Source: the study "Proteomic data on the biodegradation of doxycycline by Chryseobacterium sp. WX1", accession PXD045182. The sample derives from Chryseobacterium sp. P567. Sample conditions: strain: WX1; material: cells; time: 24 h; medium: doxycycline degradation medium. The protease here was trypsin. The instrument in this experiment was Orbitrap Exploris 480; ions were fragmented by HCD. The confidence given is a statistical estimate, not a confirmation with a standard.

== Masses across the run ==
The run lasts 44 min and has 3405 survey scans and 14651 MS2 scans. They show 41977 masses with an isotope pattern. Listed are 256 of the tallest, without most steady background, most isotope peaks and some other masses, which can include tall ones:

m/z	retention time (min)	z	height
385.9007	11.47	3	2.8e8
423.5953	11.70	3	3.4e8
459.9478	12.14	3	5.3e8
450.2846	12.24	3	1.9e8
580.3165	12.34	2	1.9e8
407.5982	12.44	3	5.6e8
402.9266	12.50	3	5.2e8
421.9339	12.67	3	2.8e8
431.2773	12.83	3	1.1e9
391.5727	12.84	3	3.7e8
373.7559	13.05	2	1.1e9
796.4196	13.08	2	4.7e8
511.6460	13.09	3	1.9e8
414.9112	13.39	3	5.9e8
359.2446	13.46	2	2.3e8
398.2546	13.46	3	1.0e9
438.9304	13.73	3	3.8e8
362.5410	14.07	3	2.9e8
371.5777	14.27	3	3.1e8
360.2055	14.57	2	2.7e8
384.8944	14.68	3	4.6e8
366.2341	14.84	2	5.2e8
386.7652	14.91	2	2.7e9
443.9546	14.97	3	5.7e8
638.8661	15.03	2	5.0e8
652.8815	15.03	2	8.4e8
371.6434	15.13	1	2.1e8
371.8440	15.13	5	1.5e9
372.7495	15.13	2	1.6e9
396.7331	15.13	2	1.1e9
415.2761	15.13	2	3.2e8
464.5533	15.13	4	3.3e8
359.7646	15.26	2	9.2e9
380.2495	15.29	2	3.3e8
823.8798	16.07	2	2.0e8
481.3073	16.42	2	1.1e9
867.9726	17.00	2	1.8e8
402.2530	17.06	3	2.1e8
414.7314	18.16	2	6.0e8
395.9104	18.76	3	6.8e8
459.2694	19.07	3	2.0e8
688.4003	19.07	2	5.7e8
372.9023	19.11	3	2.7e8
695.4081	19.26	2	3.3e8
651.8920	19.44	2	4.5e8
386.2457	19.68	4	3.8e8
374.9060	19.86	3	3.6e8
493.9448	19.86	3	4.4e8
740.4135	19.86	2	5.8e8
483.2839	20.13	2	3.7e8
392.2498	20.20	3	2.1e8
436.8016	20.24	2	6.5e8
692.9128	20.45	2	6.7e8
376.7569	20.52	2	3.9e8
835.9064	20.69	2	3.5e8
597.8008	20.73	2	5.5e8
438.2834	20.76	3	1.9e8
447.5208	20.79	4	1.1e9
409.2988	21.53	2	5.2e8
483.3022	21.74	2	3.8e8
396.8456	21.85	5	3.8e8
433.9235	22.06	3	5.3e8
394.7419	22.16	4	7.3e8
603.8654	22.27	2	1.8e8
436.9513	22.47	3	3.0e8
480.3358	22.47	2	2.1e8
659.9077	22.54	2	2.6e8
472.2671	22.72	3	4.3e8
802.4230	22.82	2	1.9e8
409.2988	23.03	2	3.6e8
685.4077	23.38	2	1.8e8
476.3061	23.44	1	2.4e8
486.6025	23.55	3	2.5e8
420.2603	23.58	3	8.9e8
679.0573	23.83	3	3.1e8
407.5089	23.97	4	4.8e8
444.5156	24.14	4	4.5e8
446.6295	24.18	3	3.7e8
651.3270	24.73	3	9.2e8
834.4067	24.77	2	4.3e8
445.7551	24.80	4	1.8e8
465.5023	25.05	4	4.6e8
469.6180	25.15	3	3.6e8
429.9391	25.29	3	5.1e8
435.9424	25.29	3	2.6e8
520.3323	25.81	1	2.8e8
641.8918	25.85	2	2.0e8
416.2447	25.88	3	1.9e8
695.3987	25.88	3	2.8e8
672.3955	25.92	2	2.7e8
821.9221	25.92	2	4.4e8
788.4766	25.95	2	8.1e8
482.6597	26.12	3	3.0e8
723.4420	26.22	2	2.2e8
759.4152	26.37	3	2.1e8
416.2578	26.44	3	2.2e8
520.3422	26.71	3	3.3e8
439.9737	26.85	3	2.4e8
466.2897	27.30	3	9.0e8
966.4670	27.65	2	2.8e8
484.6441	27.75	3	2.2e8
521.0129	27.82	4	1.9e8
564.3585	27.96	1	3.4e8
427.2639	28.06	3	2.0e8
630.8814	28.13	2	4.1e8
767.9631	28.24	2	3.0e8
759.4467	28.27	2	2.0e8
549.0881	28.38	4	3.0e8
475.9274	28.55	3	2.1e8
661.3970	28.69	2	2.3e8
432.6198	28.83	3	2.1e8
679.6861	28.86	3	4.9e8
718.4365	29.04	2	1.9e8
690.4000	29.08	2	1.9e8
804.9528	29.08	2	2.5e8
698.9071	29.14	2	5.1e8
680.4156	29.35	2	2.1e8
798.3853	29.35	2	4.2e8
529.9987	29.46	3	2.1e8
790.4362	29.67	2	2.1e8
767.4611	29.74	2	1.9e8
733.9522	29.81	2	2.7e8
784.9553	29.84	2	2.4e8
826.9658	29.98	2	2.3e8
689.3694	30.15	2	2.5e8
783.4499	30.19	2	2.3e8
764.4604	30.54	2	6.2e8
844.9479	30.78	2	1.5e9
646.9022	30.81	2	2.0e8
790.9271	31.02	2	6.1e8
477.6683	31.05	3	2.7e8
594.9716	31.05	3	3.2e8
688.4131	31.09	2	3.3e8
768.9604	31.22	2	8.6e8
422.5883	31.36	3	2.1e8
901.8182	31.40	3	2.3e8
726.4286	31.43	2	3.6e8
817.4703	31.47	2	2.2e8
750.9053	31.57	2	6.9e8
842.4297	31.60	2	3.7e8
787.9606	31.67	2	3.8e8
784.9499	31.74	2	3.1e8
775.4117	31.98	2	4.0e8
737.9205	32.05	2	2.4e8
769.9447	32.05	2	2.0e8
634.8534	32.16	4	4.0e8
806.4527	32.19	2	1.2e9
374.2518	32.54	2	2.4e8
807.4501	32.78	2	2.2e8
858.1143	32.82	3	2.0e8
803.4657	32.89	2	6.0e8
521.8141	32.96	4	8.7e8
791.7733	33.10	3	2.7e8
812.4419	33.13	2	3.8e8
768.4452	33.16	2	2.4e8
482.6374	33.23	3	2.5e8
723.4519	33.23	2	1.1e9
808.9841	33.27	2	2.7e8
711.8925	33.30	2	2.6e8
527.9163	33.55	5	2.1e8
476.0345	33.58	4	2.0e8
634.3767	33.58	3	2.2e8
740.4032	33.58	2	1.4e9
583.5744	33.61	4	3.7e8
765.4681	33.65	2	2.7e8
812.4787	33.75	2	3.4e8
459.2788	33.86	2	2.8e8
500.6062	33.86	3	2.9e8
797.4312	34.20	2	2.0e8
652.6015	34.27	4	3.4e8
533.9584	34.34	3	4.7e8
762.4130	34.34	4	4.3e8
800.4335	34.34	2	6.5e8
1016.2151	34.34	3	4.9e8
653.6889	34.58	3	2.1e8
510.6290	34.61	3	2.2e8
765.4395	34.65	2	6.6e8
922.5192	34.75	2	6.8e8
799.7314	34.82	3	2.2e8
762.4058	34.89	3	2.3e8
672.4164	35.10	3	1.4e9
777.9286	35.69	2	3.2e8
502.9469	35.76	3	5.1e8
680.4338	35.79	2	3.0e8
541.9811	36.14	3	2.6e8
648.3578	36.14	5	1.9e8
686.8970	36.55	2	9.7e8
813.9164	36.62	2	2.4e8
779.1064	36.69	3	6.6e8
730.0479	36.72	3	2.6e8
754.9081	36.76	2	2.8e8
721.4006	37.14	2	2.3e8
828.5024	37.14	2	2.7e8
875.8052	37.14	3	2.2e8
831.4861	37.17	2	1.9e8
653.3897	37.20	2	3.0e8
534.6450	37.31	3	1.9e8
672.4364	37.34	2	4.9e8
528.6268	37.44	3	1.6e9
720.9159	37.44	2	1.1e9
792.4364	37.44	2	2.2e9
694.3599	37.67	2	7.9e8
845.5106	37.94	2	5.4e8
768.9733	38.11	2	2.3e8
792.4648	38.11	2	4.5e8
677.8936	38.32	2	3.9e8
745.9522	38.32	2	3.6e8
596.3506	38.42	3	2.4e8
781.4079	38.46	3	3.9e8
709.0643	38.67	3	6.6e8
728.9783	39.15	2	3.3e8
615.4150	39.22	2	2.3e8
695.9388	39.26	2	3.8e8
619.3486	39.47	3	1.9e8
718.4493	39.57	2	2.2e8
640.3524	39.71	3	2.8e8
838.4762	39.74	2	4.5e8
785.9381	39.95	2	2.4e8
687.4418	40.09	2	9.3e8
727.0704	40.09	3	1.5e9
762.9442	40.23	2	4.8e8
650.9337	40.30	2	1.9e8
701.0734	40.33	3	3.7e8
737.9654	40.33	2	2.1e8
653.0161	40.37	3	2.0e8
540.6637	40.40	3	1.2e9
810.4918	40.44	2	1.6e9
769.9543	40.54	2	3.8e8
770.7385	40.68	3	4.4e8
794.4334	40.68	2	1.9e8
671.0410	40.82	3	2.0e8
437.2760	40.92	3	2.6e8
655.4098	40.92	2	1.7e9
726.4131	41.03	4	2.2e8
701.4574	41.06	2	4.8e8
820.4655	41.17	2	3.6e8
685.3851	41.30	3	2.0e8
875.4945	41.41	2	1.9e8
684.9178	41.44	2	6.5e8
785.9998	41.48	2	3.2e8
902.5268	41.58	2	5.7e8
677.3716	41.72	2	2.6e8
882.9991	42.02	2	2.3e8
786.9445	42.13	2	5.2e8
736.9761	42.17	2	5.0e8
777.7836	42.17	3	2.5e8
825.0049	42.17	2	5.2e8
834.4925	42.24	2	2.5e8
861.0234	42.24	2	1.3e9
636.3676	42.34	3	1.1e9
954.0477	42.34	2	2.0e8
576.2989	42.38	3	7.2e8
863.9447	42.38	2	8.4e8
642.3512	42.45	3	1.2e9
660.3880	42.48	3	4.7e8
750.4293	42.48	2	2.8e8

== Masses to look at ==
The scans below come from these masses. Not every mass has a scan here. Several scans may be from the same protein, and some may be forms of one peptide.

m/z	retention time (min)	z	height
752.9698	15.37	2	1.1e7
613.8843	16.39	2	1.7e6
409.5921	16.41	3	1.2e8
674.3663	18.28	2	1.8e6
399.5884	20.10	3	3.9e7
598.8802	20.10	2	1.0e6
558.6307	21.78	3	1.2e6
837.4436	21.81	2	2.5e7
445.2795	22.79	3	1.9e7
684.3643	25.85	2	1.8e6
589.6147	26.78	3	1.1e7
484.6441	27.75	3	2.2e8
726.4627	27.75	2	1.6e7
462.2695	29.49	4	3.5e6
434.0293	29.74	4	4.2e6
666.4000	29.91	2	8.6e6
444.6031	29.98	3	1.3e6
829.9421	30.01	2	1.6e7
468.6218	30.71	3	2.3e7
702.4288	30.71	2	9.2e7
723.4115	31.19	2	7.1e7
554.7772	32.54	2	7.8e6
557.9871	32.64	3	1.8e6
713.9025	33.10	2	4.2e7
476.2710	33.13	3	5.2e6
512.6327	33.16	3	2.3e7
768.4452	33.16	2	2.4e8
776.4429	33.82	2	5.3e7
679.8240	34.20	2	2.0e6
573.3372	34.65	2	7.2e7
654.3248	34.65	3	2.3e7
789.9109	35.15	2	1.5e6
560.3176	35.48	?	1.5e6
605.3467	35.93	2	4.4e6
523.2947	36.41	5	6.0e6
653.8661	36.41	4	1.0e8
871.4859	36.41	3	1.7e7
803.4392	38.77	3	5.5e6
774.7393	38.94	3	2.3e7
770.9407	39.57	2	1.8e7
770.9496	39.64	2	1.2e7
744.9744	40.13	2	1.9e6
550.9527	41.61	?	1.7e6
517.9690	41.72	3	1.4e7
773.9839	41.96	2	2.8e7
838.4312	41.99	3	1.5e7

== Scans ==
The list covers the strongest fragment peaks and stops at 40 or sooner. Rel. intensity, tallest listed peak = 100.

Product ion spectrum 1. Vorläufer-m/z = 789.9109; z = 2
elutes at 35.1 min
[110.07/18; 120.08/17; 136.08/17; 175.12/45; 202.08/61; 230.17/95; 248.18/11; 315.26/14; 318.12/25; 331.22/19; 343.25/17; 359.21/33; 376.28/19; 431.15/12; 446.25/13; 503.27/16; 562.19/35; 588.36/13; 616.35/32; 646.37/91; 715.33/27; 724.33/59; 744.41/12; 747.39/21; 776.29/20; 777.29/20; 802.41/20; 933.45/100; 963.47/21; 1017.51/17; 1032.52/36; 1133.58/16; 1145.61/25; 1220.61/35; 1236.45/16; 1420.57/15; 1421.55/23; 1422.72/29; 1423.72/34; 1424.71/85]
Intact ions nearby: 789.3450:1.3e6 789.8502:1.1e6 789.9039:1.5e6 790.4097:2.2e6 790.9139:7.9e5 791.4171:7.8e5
Best hit: (tmt)-ESGIMADVLVC(cam)R - 0.99
Labelled peaks:
* 175.12 = y1
* 230.17 = cleaved tag
* 318.12 = y2-NH3
* 331.22 = a1
* 359.21 = b1
* 446.25 = b2
* 503.27 = b3
* 588.36 = a4
* 616.35 = b4
* 646.37 = y5
* 747.39 = b5
* 933.45 = b7
* 963.47 = y8
* 1032.52 = b8
* 1133.58 = y10
* 1145.61 = b9
* 1220.61 = y11

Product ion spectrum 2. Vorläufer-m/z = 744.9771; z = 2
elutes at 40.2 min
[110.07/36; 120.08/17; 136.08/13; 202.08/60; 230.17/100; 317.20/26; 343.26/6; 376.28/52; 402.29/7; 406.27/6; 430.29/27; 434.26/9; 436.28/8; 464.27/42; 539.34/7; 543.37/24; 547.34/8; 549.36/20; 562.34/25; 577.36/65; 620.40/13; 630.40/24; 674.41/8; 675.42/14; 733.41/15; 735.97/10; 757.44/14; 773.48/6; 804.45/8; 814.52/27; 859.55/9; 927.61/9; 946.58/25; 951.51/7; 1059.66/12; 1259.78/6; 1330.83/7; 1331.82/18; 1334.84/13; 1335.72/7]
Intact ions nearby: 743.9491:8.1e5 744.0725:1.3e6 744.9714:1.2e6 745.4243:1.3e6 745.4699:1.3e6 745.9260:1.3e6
Best hit: (tmt)-SLISIAIGEK(tmt) - 0.99
Labelled peaks:
* 230.17 = cleaved tag
* 317.20 = b1
* 376.28 = y1
* 402.29 = a2
* 430.29 = b2
* 543.37 = b3
* 562.34 = y3
* 630.40 = b4
* 675.42 = y4
* 735.97 = precursor-H2O^2
* 814.52 = b6
* 859.55 = y6
* 927.61 = b7
* 946.58 = y7
* 1059.66 = y8

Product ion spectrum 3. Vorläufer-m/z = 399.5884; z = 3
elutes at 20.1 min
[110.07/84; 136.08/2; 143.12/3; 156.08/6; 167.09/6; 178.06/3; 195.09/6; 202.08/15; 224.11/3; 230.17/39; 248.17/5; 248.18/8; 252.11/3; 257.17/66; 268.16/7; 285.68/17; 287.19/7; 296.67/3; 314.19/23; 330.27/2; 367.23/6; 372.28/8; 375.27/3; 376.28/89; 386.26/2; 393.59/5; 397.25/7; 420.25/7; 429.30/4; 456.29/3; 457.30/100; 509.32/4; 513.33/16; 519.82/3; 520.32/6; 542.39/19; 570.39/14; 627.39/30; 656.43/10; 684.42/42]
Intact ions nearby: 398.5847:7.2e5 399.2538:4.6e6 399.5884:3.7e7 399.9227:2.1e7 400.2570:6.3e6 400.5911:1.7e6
Best hit: (tmt)-GLGIGGHK(tmt) - 0.99
Labelled peaks:
* 110.07 = H immonium
* 167.09 = GH-CO internal
* 195.09 = GH internal
* 230.17 = cleaved tag
* 252.11 = GGH internal
* 257.17 = y2^2
* 285.68 = y3^2
* 287.19 = b1
* 314.19 = y4^2
* 372.28 = a2
* 376.28 = y1
* 393.59 = precursor-H2O^3
* 429.30 = a3
* 457.30 = b3
* 513.33 = y2
* 656.43 = a6
* 684.42 = b6

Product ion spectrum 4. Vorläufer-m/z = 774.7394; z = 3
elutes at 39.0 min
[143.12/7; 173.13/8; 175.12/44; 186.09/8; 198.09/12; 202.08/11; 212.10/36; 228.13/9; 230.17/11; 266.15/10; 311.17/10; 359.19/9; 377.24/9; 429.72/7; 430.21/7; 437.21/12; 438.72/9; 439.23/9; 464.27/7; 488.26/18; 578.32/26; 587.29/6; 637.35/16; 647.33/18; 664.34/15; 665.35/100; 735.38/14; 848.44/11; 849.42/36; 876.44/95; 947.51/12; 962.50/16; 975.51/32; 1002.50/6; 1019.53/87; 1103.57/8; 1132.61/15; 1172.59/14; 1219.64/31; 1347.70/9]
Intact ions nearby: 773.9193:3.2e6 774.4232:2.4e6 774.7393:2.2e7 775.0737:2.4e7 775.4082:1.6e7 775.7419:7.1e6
Best hit: (tmt)-FSNSPNVQSIGINANIFDR - 0.99
Labelled peaks:
* 175.12 = y1
* 186.09 = NA internal
* 212.10 = PN internal
* 228.13 = VQ internal
* 230.17 = cleaved tag
* 311.17 = PNV internal
* 377.24 = b1
* 437.21 = y3
* 439.23 = PNVQ internal
* 464.27 = b2
* 578.32 = b3
* 637.35 = a4
* 647.33 = b4-H2O
* 664.34 = y5
* 665.35 = b4
* 735.38 = y6
* 848.44 = a6
* 849.42 = y7
* 876.44 = b6
* 947.51 = a7
* 962.50 = y8
* 975.51 = b7
* 1002.50 = y9-NH3
* 1019.53 = y9
* 1103.57 = b8
* 1132.61 = y10
* 1172.59 = b9-H2O
* 1219.64 = y11
* 1347.70 = y12

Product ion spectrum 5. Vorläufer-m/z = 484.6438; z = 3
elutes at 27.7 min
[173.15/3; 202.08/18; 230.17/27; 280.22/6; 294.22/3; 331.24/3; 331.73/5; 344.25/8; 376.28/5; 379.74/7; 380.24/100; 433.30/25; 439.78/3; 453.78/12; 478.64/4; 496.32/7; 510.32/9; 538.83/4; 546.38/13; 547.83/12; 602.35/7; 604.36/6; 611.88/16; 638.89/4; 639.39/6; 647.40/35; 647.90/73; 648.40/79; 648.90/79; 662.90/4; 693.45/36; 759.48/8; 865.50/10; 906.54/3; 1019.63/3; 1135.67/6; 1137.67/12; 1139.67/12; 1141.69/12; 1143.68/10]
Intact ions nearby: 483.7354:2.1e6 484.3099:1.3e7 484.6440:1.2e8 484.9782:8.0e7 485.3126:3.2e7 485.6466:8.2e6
Best hit: (tmt)-K(tmt)GDFLGK(tmt) - 0.99
Labelled peaks:
* 230.17 = cleaved tag
* 294.22 = b1^2
* 376.28 = y1
* 380.24 = b3^2
* 433.30 = y2
* 453.78 = b4^2
* 478.64 = precursor-H2O^3
* 510.32 = b5^2
* 538.83 = b6^2
* 546.38 = y3
* 693.45 = y4
* 759.48 = b3
* 865.50 = y6
* 906.54 = b4
* 1019.63 = b5

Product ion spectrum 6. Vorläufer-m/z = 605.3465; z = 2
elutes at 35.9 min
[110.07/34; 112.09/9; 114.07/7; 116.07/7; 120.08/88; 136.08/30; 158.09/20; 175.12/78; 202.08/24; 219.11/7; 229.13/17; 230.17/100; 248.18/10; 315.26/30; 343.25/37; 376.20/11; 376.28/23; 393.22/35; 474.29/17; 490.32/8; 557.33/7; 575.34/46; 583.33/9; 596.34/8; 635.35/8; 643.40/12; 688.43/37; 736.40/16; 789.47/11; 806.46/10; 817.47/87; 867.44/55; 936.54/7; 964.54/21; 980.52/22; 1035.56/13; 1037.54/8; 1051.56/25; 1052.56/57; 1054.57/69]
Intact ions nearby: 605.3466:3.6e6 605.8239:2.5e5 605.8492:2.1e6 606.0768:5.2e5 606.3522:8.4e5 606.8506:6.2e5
Best hit: (tmt)-IMTIEFAR - 0.99
Labelled peaks:
* 112.09 = R-NH3 immonium
* 120.08 = F immonium
* 158.09 = y1-NH3
* 175.12 = y1
* 219.11 = FA internal
* 229.13 = y2-NH3
* 230.17 = cleaved tag
* 315.26 = a1
* 343.25 = b1
* 376.20 = y3-NH3
* 393.22 = y3
* 474.29 = b2
* 557.33 = b3-H2O
* 575.34 = b3
* 596.34 = precursor-H2O^2
* 635.35 = y5
* 688.43 = b4
* 736.40 = y6
* 789.47 = a5
* 817.47 = b5
* 867.44 = y7
* 936.54 = a6
* 964.54 = b6

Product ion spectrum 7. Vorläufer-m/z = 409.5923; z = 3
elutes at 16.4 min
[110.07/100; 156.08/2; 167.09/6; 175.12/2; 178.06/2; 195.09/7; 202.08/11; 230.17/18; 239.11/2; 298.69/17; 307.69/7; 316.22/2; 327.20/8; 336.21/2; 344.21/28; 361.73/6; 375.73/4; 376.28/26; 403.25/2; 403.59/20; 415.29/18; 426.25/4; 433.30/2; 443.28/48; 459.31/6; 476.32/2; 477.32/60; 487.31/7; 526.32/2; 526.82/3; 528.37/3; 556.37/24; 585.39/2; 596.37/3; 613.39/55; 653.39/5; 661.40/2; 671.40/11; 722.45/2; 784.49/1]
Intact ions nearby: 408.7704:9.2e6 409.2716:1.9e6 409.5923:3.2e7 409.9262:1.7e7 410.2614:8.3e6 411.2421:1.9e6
Best hit: (tmt)-NVLGHTK(tmt) - 0.99
Labelled peaks:
* 110.07 = H immonium
* 167.09 = GH-CO internal
* 195.09 = GH internal
* 230.17 = cleaved tag
* 239.11 = HT internal
* 298.69 = y3-H2O^2
* 307.69 = y3^2
* 316.22 = a1
* 327.20 = y4-H2O^2
* 336.21 = y4^2
* 344.21 = b1
* 375.73 = b5^2
* 376.28 = y1
* 403.59 = precursor-H2O^3
* 415.29 = a2
* 426.25 = b6^2
* 443.28 = b2
* 459.31 = y2-H2O
* 477.32 = y2
* 528.37 = a3
* 556.37 = b3
* 585.39 = a4
* 596.37 = y3-H2O
* 613.39 = b4
* 653.39 = y4-H2O
* 671.40 = y4
* 784.49 = y5

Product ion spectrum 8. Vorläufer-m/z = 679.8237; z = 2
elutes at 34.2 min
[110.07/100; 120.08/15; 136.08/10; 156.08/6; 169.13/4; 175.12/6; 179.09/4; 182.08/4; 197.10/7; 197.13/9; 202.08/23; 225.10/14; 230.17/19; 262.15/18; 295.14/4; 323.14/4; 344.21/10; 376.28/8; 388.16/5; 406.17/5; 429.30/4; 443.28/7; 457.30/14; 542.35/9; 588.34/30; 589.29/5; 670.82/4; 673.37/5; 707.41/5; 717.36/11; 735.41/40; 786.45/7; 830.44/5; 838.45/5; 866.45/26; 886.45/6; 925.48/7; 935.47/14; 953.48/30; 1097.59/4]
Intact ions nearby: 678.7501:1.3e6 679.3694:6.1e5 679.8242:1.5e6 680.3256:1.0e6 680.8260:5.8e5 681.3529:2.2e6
Best hit: (tmt)-NLMFMSHSY - 0.99
Labelled peaks:
* 110.07 = H immonium
* 120.08 = F immonium
* 136.08 = Y immonium
* 182.08 = y1
* 197.10 = SH-CO internal
* 225.10 = SH internal
* 230.17 = cleaved tag
* 344.21 = b1
* 388.16 = y3-H2O
* 406.17 = y3
* 429.30 = a2
* 457.30 = b2
* 588.34 = b3
* 589.29 = b8^2
* 670.82 = precursor-H2O^2
* 707.41 = a4
* 735.41 = b4
* 838.45 = a5
* 866.45 = b5
* 925.48 = a6
* 935.47 = b6-H2O
* 953.48 = b6

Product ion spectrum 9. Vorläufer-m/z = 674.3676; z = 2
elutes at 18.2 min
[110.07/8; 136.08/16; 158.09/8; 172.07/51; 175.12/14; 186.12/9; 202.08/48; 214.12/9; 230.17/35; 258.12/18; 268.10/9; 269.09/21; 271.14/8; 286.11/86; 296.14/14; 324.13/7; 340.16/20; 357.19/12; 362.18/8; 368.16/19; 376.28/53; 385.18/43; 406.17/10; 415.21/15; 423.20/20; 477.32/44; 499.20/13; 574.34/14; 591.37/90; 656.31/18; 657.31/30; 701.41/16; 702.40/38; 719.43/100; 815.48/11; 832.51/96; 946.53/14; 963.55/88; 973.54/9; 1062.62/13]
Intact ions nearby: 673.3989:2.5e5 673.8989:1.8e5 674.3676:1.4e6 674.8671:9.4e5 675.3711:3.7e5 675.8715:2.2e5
Best hit: NGNVMLQNTK(tmt) - 0.99
Labelled peaks:
* 172.07 = b2
* 186.12 = NV-CO internal
* 214.12 = NV internal
* 230.17 = cleaved tag
* 258.12 = a3
* 268.10 = b3-H2O
* 269.09 = b3-NH3
* 271.14 = GNV internal
* 286.11 = b3
* 357.19 = a4
* 368.16 = b4-NH3
* 376.28 = y1
* 385.18 = b4
* 477.32 = y2
* 499.20 = b5-NH3
* 574.34 = y3-NH3
* 591.37 = y3
* 701.41 = y4-H2O
* 702.40 = y4-NH3
* 719.43 = y4
* 815.48 = y5-NH3
* 832.51 = y5
* 946.53 = y6-NH3
* 963.55 = y6
* 1062.62 = y7

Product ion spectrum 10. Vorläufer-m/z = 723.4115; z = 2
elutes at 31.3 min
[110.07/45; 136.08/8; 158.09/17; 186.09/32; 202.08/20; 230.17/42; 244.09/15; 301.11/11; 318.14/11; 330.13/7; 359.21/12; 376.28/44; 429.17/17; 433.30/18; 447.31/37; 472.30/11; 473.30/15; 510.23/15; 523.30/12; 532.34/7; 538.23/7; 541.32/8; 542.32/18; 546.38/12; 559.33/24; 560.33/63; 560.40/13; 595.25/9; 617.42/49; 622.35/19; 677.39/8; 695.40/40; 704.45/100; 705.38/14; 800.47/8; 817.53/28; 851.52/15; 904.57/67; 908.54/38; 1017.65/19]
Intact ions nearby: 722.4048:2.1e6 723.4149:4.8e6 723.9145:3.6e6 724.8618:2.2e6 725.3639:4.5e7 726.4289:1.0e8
Best hit: NADQLSLSGLAK(tmt) - 0.99
Labelled peaks:
* 158.09 = a2
* 186.09 = b2
* 230.17 = cleaved tag
* 244.09 = DQ internal
* 301.11 = b3
* 376.28 = y1
* 429.17 = b4
* 447.31 = y2
* 560.40 = y3
* 617.42 = y4
* 704.45 = y5
* 817.53 = y6
* 904.57 = y7
* 1017.65 = y8

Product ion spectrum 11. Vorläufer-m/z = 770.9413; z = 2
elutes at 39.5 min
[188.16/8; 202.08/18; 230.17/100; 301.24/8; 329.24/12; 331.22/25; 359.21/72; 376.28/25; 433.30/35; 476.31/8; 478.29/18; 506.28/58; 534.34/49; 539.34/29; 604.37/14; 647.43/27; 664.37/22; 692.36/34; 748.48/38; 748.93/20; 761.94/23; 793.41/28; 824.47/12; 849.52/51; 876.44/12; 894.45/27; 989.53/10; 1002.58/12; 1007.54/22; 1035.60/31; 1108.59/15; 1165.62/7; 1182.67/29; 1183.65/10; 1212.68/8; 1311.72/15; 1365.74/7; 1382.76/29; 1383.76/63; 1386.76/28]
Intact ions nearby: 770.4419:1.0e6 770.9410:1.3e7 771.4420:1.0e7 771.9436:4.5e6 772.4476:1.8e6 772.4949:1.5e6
Best hit: (tmt)-EFWTTLTGK(tmt) - 0.99
Labelled peaks:
* 230.17 = cleaved tag
* 331.22 = a1
* 359.21 = b1
* 376.28 = y1
* 433.30 = y2
* 478.29 = a2
* 506.28 = b2
* 534.34 = y3
* 647.43 = y4
* 664.37 = a3
* 692.36 = b3
* 748.48 = y5
* 761.94 = precursor-H2O^2
* 793.41 = b4
* 849.52 = y6
* 876.44 = b5-H2O
* 894.45 = b5
* 989.53 = b6-H2O
* 1007.54 = b6
* 1035.60 = y7
* 1108.59 = b7
* 1165.62 = b8
* 1182.67 = y8

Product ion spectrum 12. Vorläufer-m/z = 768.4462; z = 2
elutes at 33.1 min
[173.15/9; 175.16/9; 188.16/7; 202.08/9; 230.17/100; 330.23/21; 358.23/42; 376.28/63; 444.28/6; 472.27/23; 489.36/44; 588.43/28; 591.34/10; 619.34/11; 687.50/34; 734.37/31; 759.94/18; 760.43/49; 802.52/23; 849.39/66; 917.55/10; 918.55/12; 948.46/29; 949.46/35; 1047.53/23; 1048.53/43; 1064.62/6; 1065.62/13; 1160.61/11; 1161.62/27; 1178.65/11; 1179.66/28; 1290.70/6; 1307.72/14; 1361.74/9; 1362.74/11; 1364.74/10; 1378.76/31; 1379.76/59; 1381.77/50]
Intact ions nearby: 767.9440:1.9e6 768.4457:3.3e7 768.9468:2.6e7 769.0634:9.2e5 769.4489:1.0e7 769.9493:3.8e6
Best hit: (tmt)-QNFDDVVLK(tmt) - 0.99
Labelled peaks:
* 230.17 = cleaved tag
* 330.23 = a1
* 358.23 = b1
* 376.28 = y1
* 444.28 = a2
* 472.27 = b2
* 489.36 = y2
* 588.43 = y3
* 591.34 = a3
* 619.34 = b3
* 687.50 = y4
* 734.37 = b4
* 802.52 = y5
* 849.39 = b5
* 917.55 = y6
* 948.46 = b6
* 1047.53 = b7
* 1064.62 = y7
* 1160.61 = b8
* 1178.65 = y8

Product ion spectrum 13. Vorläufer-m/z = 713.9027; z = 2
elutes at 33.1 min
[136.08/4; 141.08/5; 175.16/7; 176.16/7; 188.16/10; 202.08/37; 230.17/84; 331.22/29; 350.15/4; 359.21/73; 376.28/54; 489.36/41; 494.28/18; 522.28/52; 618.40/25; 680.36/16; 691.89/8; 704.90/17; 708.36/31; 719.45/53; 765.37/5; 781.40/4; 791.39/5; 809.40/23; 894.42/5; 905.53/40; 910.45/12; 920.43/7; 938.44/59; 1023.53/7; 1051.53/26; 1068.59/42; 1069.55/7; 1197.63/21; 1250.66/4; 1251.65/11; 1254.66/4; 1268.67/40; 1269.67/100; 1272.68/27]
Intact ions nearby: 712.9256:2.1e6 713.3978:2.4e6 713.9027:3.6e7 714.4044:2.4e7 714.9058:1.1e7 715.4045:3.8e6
Best hit: (tmt)-EYWTEIK(tmt) - 0.99
Labelled peaks:
* 136.08 = Y immonium
* 230.17 = cleaved tag
* 331.22 = a1
* 350.15 = YW internal
* 359.21 = b1
* 376.28 = y1
* 489.36 = y2
* 494.28 = a2
* 522.28 = b2
* 618.40 = y3
* 680.36 = a3
* 704.90 = precursor-H2O^2
* 708.36 = b3
* 719.45 = y4
* 791.39 = b4-H2O
* 809.40 = b4
* 905.53 = y5
* 910.45 = a5
* 920.43 = b5-H2O
* 938.44 = b5
* 1023.53 = a6
* 1051.53 = b6
* 1068.59 = y6

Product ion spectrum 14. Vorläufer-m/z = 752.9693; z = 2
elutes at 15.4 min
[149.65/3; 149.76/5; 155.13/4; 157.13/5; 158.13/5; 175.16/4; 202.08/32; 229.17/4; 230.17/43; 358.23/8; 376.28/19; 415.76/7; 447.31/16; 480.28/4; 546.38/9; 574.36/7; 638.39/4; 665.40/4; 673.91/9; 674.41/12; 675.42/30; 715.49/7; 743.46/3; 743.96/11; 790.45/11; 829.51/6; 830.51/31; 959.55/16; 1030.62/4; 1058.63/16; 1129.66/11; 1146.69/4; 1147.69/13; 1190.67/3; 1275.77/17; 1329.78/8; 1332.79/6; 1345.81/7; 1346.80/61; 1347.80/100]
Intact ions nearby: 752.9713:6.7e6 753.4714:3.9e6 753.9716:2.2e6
Best hit: (tmt)-QK(tmt)DEVAK(tmt) - 0.99
Labelled peaks:
* 230.17 = cleaved tag
* 358.23 = b1
* 376.28 = y1
* 447.31 = y2
* 480.28 = b4^2
* 546.38 = y3
* 574.36 = y6^2
* 675.42 = y4
* 715.49 = b2
* 743.96 = precursor-H2O^2
* 790.45 = y5
* 830.51 = b3
* 959.55 = b4
* 1030.62 = a5
* 1058.63 = b5
* 1129.66 = b6

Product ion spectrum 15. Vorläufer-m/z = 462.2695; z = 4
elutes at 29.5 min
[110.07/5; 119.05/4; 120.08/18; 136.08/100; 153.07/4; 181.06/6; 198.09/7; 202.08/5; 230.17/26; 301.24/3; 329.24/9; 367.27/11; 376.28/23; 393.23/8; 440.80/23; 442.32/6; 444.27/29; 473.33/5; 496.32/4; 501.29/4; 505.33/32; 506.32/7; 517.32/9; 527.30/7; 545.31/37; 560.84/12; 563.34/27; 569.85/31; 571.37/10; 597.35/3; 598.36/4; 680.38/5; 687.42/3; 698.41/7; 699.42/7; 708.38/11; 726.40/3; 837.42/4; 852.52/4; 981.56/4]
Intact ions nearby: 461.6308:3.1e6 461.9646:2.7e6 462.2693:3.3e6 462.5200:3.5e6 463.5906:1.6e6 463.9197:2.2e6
Best hit: (tmt)-VDTYEEFK(tmt)K(tmt) - 0.99
Labelled peaks:
* 120.08 = F immonium
* 136.08 = Y immonium
* 230.17 = cleaved tag
* 301.24 = a1
* 329.24 = b1
* 367.27 = y2^2
* 376.28 = y1
* 440.80 = y3^2
* 444.27 = b2
* 496.32 = y4-H2O^2
* 505.33 = y4^2
* 517.32 = a3
* 527.30 = b3-H2O
* 545.31 = b3
* 560.84 = y5-H2O^2
* 569.85 = y5^2
* 680.38 = a4
* 708.38 = b4
* 837.42 = b5

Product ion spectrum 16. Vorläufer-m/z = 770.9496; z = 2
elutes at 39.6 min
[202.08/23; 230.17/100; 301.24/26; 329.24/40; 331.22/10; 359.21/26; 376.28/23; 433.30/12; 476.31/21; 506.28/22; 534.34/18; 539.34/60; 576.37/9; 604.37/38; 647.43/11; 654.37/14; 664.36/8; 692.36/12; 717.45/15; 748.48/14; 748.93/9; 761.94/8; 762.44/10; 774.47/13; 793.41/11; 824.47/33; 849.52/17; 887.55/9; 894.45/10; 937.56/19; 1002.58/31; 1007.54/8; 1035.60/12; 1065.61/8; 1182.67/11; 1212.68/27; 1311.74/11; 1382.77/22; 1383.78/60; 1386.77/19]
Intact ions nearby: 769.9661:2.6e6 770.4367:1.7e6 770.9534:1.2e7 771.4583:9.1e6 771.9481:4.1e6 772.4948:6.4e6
Same precursor as scan 11 and at about the same time. The peaks in common include scan 11's y1, y2, y3, y4, y5, y6, y7 and y8.
Best hit: (tmt)-EFWTTLTGK(tmt) - 0.90
Labelled peaks:
* 230.17 = cleaved tag
* 331.22 = a1
* 359.21 = b1
* 376.28 = y1
* 433.30 = y2
* 506.28 = b2
* 534.34 = y3
* 647.43 = y4
* 664.36 = a3
* 692.36 = b3
* 748.48 = y5
* 761.94 = precursor-H2O^2
* 762.44 = precursor-H2O^2+i
* 793.41 = b4
* 849.52 = y6
* 894.45 = b5
* 1007.54 = b6
* 1035.60 = y7
* 1182.67 = y8

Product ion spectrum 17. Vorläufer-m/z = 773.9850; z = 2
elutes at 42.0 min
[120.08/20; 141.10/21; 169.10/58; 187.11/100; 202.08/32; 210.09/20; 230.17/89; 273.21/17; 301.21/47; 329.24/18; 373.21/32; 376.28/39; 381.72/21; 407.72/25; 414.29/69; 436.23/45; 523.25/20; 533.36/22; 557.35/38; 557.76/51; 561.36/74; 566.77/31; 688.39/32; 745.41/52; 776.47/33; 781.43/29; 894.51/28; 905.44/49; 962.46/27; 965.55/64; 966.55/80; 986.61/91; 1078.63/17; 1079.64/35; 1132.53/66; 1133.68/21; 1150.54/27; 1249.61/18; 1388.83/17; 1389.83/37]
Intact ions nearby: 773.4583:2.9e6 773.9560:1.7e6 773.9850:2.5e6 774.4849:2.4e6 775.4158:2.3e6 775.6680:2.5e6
Best hit: (tmt)-ALFPIGELTK(tmt) - 0.99
Labelled peaks:
* 120.08 = F immonium
* 230.17 = cleaved tag
* 273.21 = a1
* 301.21 = b1
* 376.28 = y1
* 414.29 = b2
* 533.36 = a3
* 561.36 = b3
* 776.47 = y5
* 986.61 = y7
* 1133.68 = y8

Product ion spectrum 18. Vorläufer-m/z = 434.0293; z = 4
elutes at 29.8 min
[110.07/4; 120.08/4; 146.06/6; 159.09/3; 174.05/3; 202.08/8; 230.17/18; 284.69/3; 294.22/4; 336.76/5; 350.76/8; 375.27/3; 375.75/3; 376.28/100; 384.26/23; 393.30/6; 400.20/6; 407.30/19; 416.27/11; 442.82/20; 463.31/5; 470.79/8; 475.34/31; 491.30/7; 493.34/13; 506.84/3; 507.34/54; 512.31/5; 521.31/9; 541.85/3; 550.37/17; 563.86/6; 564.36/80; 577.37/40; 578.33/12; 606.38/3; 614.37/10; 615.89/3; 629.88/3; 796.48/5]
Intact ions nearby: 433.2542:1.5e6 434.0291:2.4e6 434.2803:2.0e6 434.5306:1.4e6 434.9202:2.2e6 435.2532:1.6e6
Best hit: (tmt)-K(tmt)IIAENMVK(tmt) - 0.99
Labelled peaks:
* 230.17 = cleaved tag
* 294.22 = b1^2
* 350.76 = b2^2
* 376.28 = y1
* 407.30 = b3^2
* 442.82 = b4^2
* 475.34 = y2
* 507.34 = b5^2
* 564.36 = b6^2
* 606.38 = y3
* 629.88 = b7^2

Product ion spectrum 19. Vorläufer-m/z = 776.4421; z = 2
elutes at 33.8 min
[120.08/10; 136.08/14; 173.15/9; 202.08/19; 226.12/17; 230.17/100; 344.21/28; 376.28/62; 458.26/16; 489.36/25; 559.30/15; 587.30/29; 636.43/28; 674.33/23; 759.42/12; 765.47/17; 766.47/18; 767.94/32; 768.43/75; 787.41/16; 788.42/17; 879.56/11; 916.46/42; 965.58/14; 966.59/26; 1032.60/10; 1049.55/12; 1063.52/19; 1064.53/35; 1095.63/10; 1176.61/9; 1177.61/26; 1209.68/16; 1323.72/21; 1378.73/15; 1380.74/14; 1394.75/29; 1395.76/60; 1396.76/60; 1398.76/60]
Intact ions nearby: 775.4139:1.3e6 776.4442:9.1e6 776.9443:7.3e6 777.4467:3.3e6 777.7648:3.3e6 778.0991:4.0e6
Best hit: (tmt)-NNESLEFLK(tmt) - 0.99
Labelled peaks:
* 120.08 = F immonium
* 230.17 = cleaved tag
* 344.21 = b1
* 376.28 = y1
* 458.26 = b2
* 489.36 = y2
* 559.30 = a3
* 587.30 = b3
* 636.43 = y3
* 674.33 = b4
* 759.42 = a5
* 765.47 = y4
* 787.41 = b5
* 916.46 = b6
* 965.58 = y6
* 1063.52 = b7
* 1176.61 = b8

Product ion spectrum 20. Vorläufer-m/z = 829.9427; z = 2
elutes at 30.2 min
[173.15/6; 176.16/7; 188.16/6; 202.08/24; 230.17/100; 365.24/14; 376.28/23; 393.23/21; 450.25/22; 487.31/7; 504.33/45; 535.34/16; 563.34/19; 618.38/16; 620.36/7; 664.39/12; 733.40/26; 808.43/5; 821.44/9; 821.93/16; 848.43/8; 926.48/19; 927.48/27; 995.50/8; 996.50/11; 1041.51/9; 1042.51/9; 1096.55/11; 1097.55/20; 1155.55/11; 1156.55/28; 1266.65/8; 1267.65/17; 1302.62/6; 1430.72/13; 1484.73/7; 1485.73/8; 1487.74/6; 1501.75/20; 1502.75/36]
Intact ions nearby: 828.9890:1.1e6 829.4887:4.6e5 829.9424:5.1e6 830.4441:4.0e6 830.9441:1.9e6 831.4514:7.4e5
Best hit: (tmt)-YGITFDNNEK(tmt) - 0.99
Labelled peaks:
* 230.17 = cleaved tag
* 365.24 = a1
* 376.28 = y1
* 393.23 = b1
* 450.25 = b2
* 487.31 = y2-H2O
* 535.34 = a3
* 563.34 = b3
* 664.39 = b4
* 733.40 = y4
* 848.43 = y5
* 926.48 = b6
* 995.50 = y6
* 1096.55 = y7
* 1266.65 = y9

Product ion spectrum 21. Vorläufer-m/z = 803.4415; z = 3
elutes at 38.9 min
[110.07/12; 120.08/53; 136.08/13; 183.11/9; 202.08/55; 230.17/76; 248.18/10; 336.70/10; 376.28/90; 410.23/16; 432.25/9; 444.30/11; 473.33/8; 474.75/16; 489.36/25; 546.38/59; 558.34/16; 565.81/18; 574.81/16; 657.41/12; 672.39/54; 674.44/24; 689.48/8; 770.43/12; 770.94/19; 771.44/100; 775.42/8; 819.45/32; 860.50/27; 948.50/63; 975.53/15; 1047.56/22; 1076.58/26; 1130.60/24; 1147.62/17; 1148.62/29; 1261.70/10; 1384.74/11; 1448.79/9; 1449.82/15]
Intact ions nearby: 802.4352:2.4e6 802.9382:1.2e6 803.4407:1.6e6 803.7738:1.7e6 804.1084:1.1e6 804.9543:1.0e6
Best hit: (tmt)-TINNFEVTLATDGEQGLK(tmt) - 0.99
Labelled peaks:
* 120.08 = F immonium
* 230.17 = cleaved tag
* 376.28 = y1
* 444.30 = b2
* 489.36 = y2
* 546.38 = y3
* 558.34 = b3
* 657.41 = y4-NH3
* 672.39 = b4
* 674.44 = y4
* 819.45 = b5
* 860.50 = y6
* 948.50 = b6
* 975.53 = y7
* 1047.56 = b7
* 1076.58 = y8
* 1130.60 = b8-H2O
* 1147.62 = y9
* 1148.62 = b8
* 1261.70 = b9

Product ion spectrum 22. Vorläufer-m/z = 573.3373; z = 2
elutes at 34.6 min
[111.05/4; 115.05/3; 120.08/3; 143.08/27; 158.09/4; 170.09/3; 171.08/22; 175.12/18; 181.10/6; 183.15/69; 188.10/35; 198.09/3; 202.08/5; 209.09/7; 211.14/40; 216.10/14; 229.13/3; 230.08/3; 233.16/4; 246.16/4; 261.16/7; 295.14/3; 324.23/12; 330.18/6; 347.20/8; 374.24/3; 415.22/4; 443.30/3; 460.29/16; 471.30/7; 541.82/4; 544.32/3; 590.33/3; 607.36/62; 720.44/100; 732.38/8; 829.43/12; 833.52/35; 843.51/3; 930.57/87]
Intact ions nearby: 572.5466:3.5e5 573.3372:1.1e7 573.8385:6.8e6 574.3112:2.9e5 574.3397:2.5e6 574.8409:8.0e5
Best hit: NTPIIFLTAR - 0.99
Labelled peaks:
* 120.08 = F immonium
* 158.09 = y1-NH3
* 175.12 = y1
* 183.15 = PI-CO internal
* 188.10 = a2
* 198.09 = b2-H2O
* 211.14 = PI internal
* 216.10 = b2
* 229.13 = y2-NH3
* 233.16 = IF-CO internal
* 246.16 = y2
* 261.16 = IF internal
* 295.14 = b3-H2O
* 324.23 = PII internal
* 330.18 = y3-NH3
* 347.20 = y3
* 374.24 = IIF internal
* 460.29 = y4
* 471.30 = PIIF internal
* 590.33 = y5-NH3
* 607.36 = y5
* 720.44 = y6
* 833.52 = y7
* 930.57 = y8

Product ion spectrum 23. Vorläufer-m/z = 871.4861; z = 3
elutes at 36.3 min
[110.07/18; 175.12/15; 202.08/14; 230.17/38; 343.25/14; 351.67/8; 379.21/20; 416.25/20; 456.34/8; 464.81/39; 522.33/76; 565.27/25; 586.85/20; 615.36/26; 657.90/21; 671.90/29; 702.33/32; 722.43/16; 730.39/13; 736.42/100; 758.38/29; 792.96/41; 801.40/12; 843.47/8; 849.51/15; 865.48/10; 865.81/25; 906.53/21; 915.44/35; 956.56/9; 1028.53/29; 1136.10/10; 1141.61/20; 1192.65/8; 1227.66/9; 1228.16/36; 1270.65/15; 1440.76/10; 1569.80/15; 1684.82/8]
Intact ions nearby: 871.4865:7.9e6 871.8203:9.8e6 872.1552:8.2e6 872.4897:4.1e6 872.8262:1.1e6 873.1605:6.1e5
Best hit: (tmt)-LLK(tmt)DDEGLEIINVHGEGFR - 0.99
Labelled peaks:
* 110.07 = H immonium
* 175.12 = y1
* 230.17 = cleaved tag
* 343.25 = b1
* 351.67 = y6^2
* 379.21 = y3
* 456.34 = b2
* 464.81 = b4^2
* 522.33 = b5^2
* 565.27 = y5
* 586.85 = b6^2
* 615.36 = b7^2
* 671.90 = b8^2
* 702.33 = y6
* 736.42 = b9^2
* 792.96 = b10^2
* 801.40 = y7
* 849.51 = b11^2
* 865.48 = precursor-H2O^3
* 865.81 = precursor-NH3^3
* 906.53 = b12^2
* 915.44 = y8
* 1028.53 = y9
* 1141.61 = y10
* 1270.65 = y11
* 1440.76 = y13
* 1569.80 = y14
* 1684.82 = y15

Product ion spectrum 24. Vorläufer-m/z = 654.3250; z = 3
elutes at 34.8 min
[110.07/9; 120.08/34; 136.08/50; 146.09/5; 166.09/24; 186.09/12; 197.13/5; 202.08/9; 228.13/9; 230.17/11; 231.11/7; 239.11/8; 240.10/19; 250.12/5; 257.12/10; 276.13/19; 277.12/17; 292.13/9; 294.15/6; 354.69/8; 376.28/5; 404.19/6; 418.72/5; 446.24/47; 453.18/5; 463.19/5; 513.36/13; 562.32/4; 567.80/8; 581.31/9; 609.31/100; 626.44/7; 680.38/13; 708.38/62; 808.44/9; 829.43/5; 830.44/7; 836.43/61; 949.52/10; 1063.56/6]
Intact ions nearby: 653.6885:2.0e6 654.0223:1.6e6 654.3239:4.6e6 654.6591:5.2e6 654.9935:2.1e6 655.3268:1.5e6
Best hit: (tmt)-TDYVQLNANYQQQF - 0.99
Labelled peaks:
* 120.08 = F immonium
* 136.08 = Y immonium
* 166.09 = y1
* 186.09 = NA internal
* 228.13 = VQ internal
* 230.17 = cleaved tag
* 257.12 = QQ internal
* 276.13 = y2-H2O
* 277.12 = y2-NH3
* 292.13 = YQ internal
* 294.15 = y2
* 404.19 = y3-H2O
* 446.24 = b2
* 463.19 = NANY internal
* 581.31 = a3
* 609.31 = b3
* 680.38 = a4
* 708.38 = b4
* 808.44 = a5
* 836.43 = b5
* 949.52 = b6
* 1063.56 = b7

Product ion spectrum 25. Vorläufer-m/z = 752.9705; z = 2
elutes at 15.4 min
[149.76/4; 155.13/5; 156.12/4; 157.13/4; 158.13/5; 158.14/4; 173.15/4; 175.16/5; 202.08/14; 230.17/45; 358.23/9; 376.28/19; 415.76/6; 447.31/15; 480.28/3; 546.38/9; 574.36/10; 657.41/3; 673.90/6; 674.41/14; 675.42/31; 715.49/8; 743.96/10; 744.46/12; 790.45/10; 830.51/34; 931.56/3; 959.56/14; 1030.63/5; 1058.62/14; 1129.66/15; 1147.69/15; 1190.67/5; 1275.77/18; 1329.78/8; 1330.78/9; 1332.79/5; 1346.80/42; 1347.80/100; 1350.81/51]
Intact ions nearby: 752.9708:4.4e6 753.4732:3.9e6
The same precursor as scan 14 and at about the same time. The peaks in common include that scan's b5, b6, y1, y2, y3, y4, y5 and y6^2.
Best hit: (tmt)-QK(tmt)DEVAK(tmt) - 0.99
Labelled peaks:
* 230.17 = cleaved tag
* 358.23 = b1
* 376.28 = y1
* 447.31 = y2
* 480.28 = b4^2
* 546.38 = y3
* 574.36 = y6^2
* 657.41 = y4-H2O
* 675.42 = y4
* 715.49 = b2
* 743.96 = precursor-H2O^2
* 744.46 = precursor-NH3^2
* 790.45 = y5
* 830.51 = b3
* 931.56 = a4
* 959.56 = b4
* 1030.63 = a5
* 1058.62 = b5
* 1129.66 = b6

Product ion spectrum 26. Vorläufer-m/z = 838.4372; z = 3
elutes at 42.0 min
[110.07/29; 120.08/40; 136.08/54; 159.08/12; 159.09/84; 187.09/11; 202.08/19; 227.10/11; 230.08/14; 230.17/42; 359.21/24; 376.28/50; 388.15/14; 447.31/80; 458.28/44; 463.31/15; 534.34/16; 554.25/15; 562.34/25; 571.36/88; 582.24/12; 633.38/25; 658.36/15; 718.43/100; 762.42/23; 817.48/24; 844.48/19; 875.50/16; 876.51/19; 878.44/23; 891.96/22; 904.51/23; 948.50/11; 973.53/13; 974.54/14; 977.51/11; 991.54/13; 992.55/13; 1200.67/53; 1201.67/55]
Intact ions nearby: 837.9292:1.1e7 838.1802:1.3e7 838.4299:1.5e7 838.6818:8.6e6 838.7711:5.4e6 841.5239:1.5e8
Best hit: (tmt)-ELADYGVNVDIYDPWASK(tmt) - 0.90
Labelled peaks:
* 136.08 = Y immonium
* 159.09 = W immonium
* 230.17 = cleaved tag
* 359.21 = b1
* 376.28 = y1
* 463.31 = y2
* 534.34 = y3
* 658.36 = b4
* 817.48 = y5
* 878.44 = b6
* 977.51 = b7

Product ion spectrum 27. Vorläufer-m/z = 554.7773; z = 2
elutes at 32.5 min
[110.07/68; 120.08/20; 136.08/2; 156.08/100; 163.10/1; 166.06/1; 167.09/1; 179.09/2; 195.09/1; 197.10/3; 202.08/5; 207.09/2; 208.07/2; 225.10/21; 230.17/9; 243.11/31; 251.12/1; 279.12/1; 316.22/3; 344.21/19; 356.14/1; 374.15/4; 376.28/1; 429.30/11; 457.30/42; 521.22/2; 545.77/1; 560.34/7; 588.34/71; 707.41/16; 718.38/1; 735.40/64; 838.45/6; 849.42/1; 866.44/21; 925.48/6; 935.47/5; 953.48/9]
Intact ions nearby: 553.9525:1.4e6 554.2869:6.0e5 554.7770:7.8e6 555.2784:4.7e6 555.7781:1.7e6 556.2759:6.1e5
Relative to scan 8, the neutral mass is about 250.09 Da lighter. Shared peaks include that scan's b1, b2, b3, b4, b5 and b6. Moved by the same mass: scan 8's y3 to 156.08 (y1 here).
Best hit: (tmt)-NLMFMSH - 0.99
Labelled peaks:
* 110.07 = H immonium
* 120.08 = F immonium
* 156.08 = y1
* 225.10 = y2-H2O
* 230.17 = cleaved tag
* 243.11 = y2
* 251.12 = MF-CO internal
* 279.12 = MF internal
* 316.22 = a1
* 344.21 = b1
* 356.14 = y3-H2O
* 374.15 = y3
* 429.30 = a2
* 457.30 = b2
* 521.22 = y4
* 545.77 = precursor-H2O^2
* 560.34 = a3
* 588.34 = b3
* 707.41 = a4
* 718.38 = b4-NH3
* 735.40 = b4
* 838.45 = a5
* 849.42 = b5-NH3
* 866.44 = b5
* 925.48 = a6
* 935.47 = b6-H2O
* 953.48 = b6

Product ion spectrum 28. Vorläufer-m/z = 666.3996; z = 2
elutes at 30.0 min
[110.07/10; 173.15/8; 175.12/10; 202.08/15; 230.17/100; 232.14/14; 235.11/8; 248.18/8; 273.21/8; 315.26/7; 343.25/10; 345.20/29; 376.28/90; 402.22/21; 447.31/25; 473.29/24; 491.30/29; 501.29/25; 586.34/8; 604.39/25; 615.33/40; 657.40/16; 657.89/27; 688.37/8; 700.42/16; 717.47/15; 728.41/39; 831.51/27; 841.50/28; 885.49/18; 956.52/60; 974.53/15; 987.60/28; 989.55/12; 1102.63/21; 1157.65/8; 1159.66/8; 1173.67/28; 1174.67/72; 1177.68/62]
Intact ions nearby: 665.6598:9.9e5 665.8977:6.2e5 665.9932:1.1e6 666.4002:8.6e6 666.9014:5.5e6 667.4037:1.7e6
Best hit: (tmt)-DGVNLIDK(tmt) - 0.99
Labelled peaks:
* 230.17 = cleaved tag
* 345.20 = b1
* 376.28 = y1
* 402.22 = b2
* 473.29 = a3
* 491.30 = y2
* 501.29 = b3
* 604.39 = y3
* 615.33 = b4
* 657.40 = precursor-H2O^2
* 657.89 = precursor-NH3^2
* 700.42 = a5
* 717.47 = y4
* 728.41 = b5
* 831.51 = y5
* 841.50 = b6
* 956.52 = b7
* 987.60 = y7

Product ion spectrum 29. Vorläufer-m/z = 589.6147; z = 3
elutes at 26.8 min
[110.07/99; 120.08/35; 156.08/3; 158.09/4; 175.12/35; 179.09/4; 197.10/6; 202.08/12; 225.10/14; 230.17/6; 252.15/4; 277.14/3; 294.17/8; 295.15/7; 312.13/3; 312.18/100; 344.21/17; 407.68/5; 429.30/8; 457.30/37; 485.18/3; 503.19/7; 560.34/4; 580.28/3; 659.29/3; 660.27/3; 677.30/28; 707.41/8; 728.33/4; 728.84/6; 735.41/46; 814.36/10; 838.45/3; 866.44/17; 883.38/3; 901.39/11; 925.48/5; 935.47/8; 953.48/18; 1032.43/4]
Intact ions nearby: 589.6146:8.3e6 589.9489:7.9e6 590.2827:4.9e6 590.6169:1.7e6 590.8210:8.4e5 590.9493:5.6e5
Against scan 8, this peptide measures about 408.19 Da heavier. Recurring here: that scan's b1, b2, b4, b5 and b6. Moved by the same mass: that scan's y3 to 814.36 (y6 here).
Best hit: (tmt)-NLMFMSHSYDHR - 0.99
Labelled peaks:
* 110.07 = H immonium
* 120.08 = F immonium
* 158.09 = y1-NH3
* 175.12 = y1
* 197.10 = SH-CO internal
* 225.10 = SH internal
* 230.17 = cleaved tag
* 294.17 = y2-H2O
* 295.15 = y2-NH3
* 312.13 = SHS internal
* 312.18 = y2
* 344.21 = b1
* 407.68 = y6^2
* 429.30 = a2
* 457.30 = b2
* 503.19 = HSYD internal
* 560.34 = a3
* 580.28 = b8-H2O^2
* 659.29 = y5-H2O
* 660.27 = y5-NH3
* 677.30 = y5
* 707.41 = a4
* 728.33 = b10^2
* 728.84 = b10^2+i
* 735.41 = b4
* 814.36 = y6
* 838.45 = a5
* 866.44 = b5
* 883.38 = y7-H2O
* 901.39 = y7
* 925.48 = a6
* 935.47 = b6-H2O
* 953.48 = b6
* 1032.43 = y8

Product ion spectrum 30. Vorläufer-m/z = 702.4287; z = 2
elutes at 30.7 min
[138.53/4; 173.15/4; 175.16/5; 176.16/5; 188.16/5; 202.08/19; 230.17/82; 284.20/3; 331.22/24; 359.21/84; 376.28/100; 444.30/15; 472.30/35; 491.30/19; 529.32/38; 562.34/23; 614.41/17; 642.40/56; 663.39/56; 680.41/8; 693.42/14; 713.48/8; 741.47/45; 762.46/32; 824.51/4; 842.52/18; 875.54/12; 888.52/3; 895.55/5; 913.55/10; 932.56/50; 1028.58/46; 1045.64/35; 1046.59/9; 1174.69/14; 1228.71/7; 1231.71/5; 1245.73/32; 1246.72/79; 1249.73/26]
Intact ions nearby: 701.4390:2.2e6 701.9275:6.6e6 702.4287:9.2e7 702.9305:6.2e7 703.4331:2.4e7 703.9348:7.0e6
Best hit: (tmt)-EIGLVTADK(tmt) - 0.99
Labelled peaks:
* 230.17 = cleaved tag
* 284.20 = IGL internal
* 331.22 = a1
* 359.21 = b1
* 376.28 = y1
* 444.30 = a2
* 472.30 = b2
* 491.30 = y2
* 529.32 = b3
* 562.34 = y3
* 614.41 = a4
* 642.40 = b4
* 663.39 = y4
* 693.42 = precursor-H2O^2
* 713.48 = a5
* 741.47 = b5
* 762.46 = y5
* 824.51 = b6-H2O
* 842.52 = b6
* 875.54 = y6
* 895.55 = b7-H2O
* 913.55 = b7
* 932.56 = y7
* 1028.58 = b8
* 1045.64 = y8

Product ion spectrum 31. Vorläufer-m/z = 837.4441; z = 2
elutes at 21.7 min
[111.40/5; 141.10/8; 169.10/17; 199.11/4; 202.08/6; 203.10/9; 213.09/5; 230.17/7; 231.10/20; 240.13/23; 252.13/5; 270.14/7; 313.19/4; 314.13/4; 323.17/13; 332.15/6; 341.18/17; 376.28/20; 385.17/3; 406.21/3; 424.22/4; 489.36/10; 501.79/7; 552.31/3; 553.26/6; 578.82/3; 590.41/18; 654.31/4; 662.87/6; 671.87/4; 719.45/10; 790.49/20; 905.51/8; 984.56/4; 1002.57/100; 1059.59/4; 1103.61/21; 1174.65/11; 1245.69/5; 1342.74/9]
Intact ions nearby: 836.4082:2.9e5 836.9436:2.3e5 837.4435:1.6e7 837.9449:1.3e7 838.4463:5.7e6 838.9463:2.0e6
Best hit: TETPAATPDAETLK(tmt) - 0.99
Labelled peaks:
* 141.10 = PA-CO internal
* 169.10 = PA internal
* 199.11 = TP internal
* 203.10 = a2
* 213.09 = b2-H2O
* 230.17 = cleaved tag
* 231.10 = b2
* 240.13 = PAA internal
* 252.13 = TPA-H2O internal
* 270.14 = TPA internal
* 314.13 = b3-H2O
* 332.15 = b3
* 341.18 = TPAA internal
* 376.28 = y1
* 385.17 = ATPD internal
* 489.36 = y2
* 501.79 = y7^2
* 552.31 = y8^2
* 553.26 = b6-H2O
* 578.82 = y9-H2O^2
* 590.41 = y3
* 654.31 = b7-H2O
* 662.87 = y11-H2O^2
* 671.87 = y11^2
* 719.45 = y4
* 790.49 = y5
* 905.51 = y6
* 984.56 = y7-H2O
* 1002.57 = y7
* 1103.61 = y8
* 1174.65 = y9
* 1245.69 = y10
* 1342.74 = y11

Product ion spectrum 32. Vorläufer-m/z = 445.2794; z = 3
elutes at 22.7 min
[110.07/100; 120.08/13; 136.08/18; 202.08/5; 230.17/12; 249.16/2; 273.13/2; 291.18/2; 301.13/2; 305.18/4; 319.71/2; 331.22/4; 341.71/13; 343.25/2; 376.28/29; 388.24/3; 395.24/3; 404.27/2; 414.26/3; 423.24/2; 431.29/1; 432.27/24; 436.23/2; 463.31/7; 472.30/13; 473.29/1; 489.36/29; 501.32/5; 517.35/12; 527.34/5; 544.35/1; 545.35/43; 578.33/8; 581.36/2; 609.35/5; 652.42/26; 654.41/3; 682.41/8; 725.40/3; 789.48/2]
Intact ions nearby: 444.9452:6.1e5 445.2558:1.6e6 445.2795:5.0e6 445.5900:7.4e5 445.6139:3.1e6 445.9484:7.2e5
Best hit: (tmt)-TTIHYIK(tmt) - 0.99
Labelled peaks:
* 110.07 = H immonium
* 136.08 = Y immonium
* 230.17 = cleaved tag
* 273.13 = HY-CO internal
* 301.13 = HY internal
* 331.22 = b1
* 341.71 = b4^2
* 376.28 = y1
* 395.24 = y4^2
* 404.27 = a2
* 414.26 = b2-H2O
* 423.24 = b5^2
* 432.27 = b2
* 489.36 = y2
* 517.35 = a3
* 527.34 = b3-H2O
* 545.35 = b3
* 652.42 = y3
* 654.41 = a4
* 682.41 = b4
* 789.48 = y4

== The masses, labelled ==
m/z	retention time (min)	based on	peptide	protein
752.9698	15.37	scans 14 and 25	(tmt)-QK(tmt)DEVAK(tmt)	Dihydrolipoamide acetyltransferase component of pyruvate dehydrogenase complex (A0AAD0YYC0)
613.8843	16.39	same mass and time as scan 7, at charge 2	(tmt)-NVLGHTK(tmt)	pyrG
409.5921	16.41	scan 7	(tmt)-NVLGHTK(tmt)	pyrG
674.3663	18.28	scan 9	NGNVMLQNTK(tmt)	murE
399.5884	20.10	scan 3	(tmt)-GLGIGGHK(tmt)	mnmA
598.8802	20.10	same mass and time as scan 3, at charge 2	(tmt)-GLGIGGHK(tmt)	mnmA
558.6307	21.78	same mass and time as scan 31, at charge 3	TETPAATPDAETLK(tmt)	Dihydrolipoamide acetyltransferase component of pyruvate dehydrogenase complex (A0AAD0YYC0)
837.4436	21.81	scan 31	TETPAATPDAETLK(tmt)	Dihydrolipoamide acetyltransferase component of pyruvate dehydrogenase complex (A0AAD0YYC0)
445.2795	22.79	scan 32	(tmt)-TTIHYIK(tmt)	truB
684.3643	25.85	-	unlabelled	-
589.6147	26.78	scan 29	(tmt)-NLMFMSHSYDHR	Dihydrolipoamide acetyltransferase component of pyruvate dehydrogenase complex (A0AAD0YYC0)
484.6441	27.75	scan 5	(tmt)-K(tmt)GDFLGK(tmt)	pyrG
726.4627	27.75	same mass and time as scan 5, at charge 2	(tmt)-K(tmt)GDFLGK(tmt)	pyrG
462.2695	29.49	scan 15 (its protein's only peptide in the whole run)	(tmt)-VDTYEEFK(tmt)K(tmt)	proS (rests on one peptide)
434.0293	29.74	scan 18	(tmt)-K(tmt)IIAENMVK(tmt)	Dihydrolipoamide acetyltransferase component of pyruvate dehydrogenase complex (A0AAD0YYC0)
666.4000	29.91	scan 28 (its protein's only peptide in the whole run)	(tmt)-DGVNLIDK(tmt)	MvdD family ATP-grasp ribosomal peptide maturase (A0A411DIW1) (rests on one peptide)
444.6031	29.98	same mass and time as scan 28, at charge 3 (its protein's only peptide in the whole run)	(tmt)-DGVNLIDK(tmt)	MvdD family ATP-grasp ribosomal peptide maturase (A0A411DIW1) (rests on one peptide)
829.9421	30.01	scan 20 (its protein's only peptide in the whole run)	(tmt)-YGITFDNNEK(tmt)	Biopolymer transporter ExbD (A0A411DHY3) (or a close relative) (rests on one peptide)
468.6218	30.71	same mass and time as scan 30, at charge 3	(tmt)-EIGLVTADK(tmt)	mnmA
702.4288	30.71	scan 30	(tmt)-EIGLVTADK(tmt)	mnmA
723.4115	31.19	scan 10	NADQLSLSGLAK(tmt)	Dihydrolipoamide acetyltransferase component of pyruvate dehydrogenase complex (A0AAD0YYC0)
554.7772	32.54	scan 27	(tmt)-NLMFMSH	Dihydrolipoamide acetyltransferase component of pyruvate dehydrogenase complex (A0AAD0YYC0)
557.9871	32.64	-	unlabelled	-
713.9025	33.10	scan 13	(tmt)-EYWTEIK(tmt)	truB
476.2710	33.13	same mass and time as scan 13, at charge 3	(tmt)-EYWTEIK(tmt)	truB
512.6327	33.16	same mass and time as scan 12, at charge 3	(tmt)-QNFDDVVLK(tmt)	pyrG
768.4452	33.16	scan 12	(tmt)-QNFDDVVLK(tmt)	pyrG
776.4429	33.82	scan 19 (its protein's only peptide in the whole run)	(tmt)-NNESLEFLK(tmt)	Nitrilase family protein (A0A411DPA3) (rests on one peptide)
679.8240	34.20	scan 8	(tmt)-NLMFMSHSY	Dihydrolipoamide acetyltransferase component of pyruvate dehydrogenase complex (A0AAD0YYC0)
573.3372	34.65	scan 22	NTPIIFLTAR	DNA-binding response regulator (A0A0N0ZXA0)
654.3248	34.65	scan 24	(tmt)-TDYVQLNANYQQQF	Type IX secretion system membrane protein PorP/SprF (A0A411DPK8)
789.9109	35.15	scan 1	(tmt)-ESGIMADVLVC(cam)R	pyrG
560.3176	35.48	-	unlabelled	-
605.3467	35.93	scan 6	(tmt)-IMTIEFAR	pyrG
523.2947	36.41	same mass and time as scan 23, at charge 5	(tmt)-LLK(tmt)DDEGLEIINVHGEGFR	DNA-binding response regulator (A0A0N0ZXA0)
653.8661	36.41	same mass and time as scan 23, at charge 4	(tmt)-LLK(tmt)DDEGLEIINVHGEGFR	DNA-binding response regulator (A0A0N0ZXA0)
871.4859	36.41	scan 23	(tmt)-LLK(tmt)DDEGLEIINVHGEGFR	DNA-binding response regulator (A0A0N0ZXA0)
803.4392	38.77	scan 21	(tmt)-TINNFEVTLATDGEQGLK(tmt)	DNA-binding response regulator (A0A0N0ZXA0)
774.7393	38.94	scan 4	(tmt)-FSNSPNVQSIGINANIFDR	Type IX secretion system membrane protein PorP/SprF (A0A411DPK8)
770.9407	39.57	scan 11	(tmt)-EFWTTLTGK(tmt)	murE
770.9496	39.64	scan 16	(tmt)-EFWTTLTGK(tmt)	murE
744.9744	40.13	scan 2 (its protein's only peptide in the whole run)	(tmt)-SLISIAIGEK(tmt)	uvrB (rests on one peptide)
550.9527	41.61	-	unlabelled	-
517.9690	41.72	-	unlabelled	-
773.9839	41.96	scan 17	(tmt)-ALFPIGELTK(tmt)	mnmA
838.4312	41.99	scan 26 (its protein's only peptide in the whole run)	(tmt)-ELADYGVNVDIYDPWASK(tmt)	Nucleotide sugar dehydrogenase (A0A411DJQ3) (rests on one peptide)

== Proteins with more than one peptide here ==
- Scans 1, 5, 6, 7 and 12: 5 peptides of CTP synthase (pyrG, A0A411DKD5, Chryseobacterium indologenes). These scans cover residues 108-114, 204-215, 258-266 and 390-404 of its 535 residues.
- Scans 3, 17 and 30: 3 peptides of tRNA-specific 2-thiouridylase MnmA (mnmA, A0A411DS23, Chryseobacterium indologenes). These scans cover residues 167-176, 185-193 and 279-286 of its 395 residues.
- Scans 4 and 24: 2 peptides of Type IX secretion system membrane protein PorP/SprF (EU348_14020, A0A411DPK8, Chryseobacterium indologenes). These scans cover residues 45-58 and 61-79 of its 316 residues.
- Scans 8, 10, 14, 18, 25, 27, 29 and 31: 7 peptides of Dihydrolipoamide acetyltransferase component of pyruvate dehydrogenase complex (EG352_04380, A0AAD0YYC0, Chryseobacterium indologenes). These scans cover residues 63-69, 91-104, 212-220, 313-324 and 397-408 of its 435 residues.
- Scans 9, 11 and 16: 2 peptides of UDP-N-acetylmuramoyl-L-alanyl-D-glutamate--2,6-diaminopimelate ligase (murE, A0A411DSB2, Chryseobacterium indologenes). These scans cover residues 241-250 and 284-292 of its 486 residues.
- Scans 13 and 32: 2 peptides of tRNA pseudouridine synthase B (truB, A0A411DLJ5, Chryseobacterium indologenes). These scans cover residues 79-85 and 158-164 of its 232 residues.
- Scans 21, 22 and 23: 3 peptides of DNA-binding response regulator (AOB46_08200, A0A0N0ZXA0, Chryseobacterium indologenes). These scans cover residues 23-40, 74-83 and 205-223 of its 228 residues.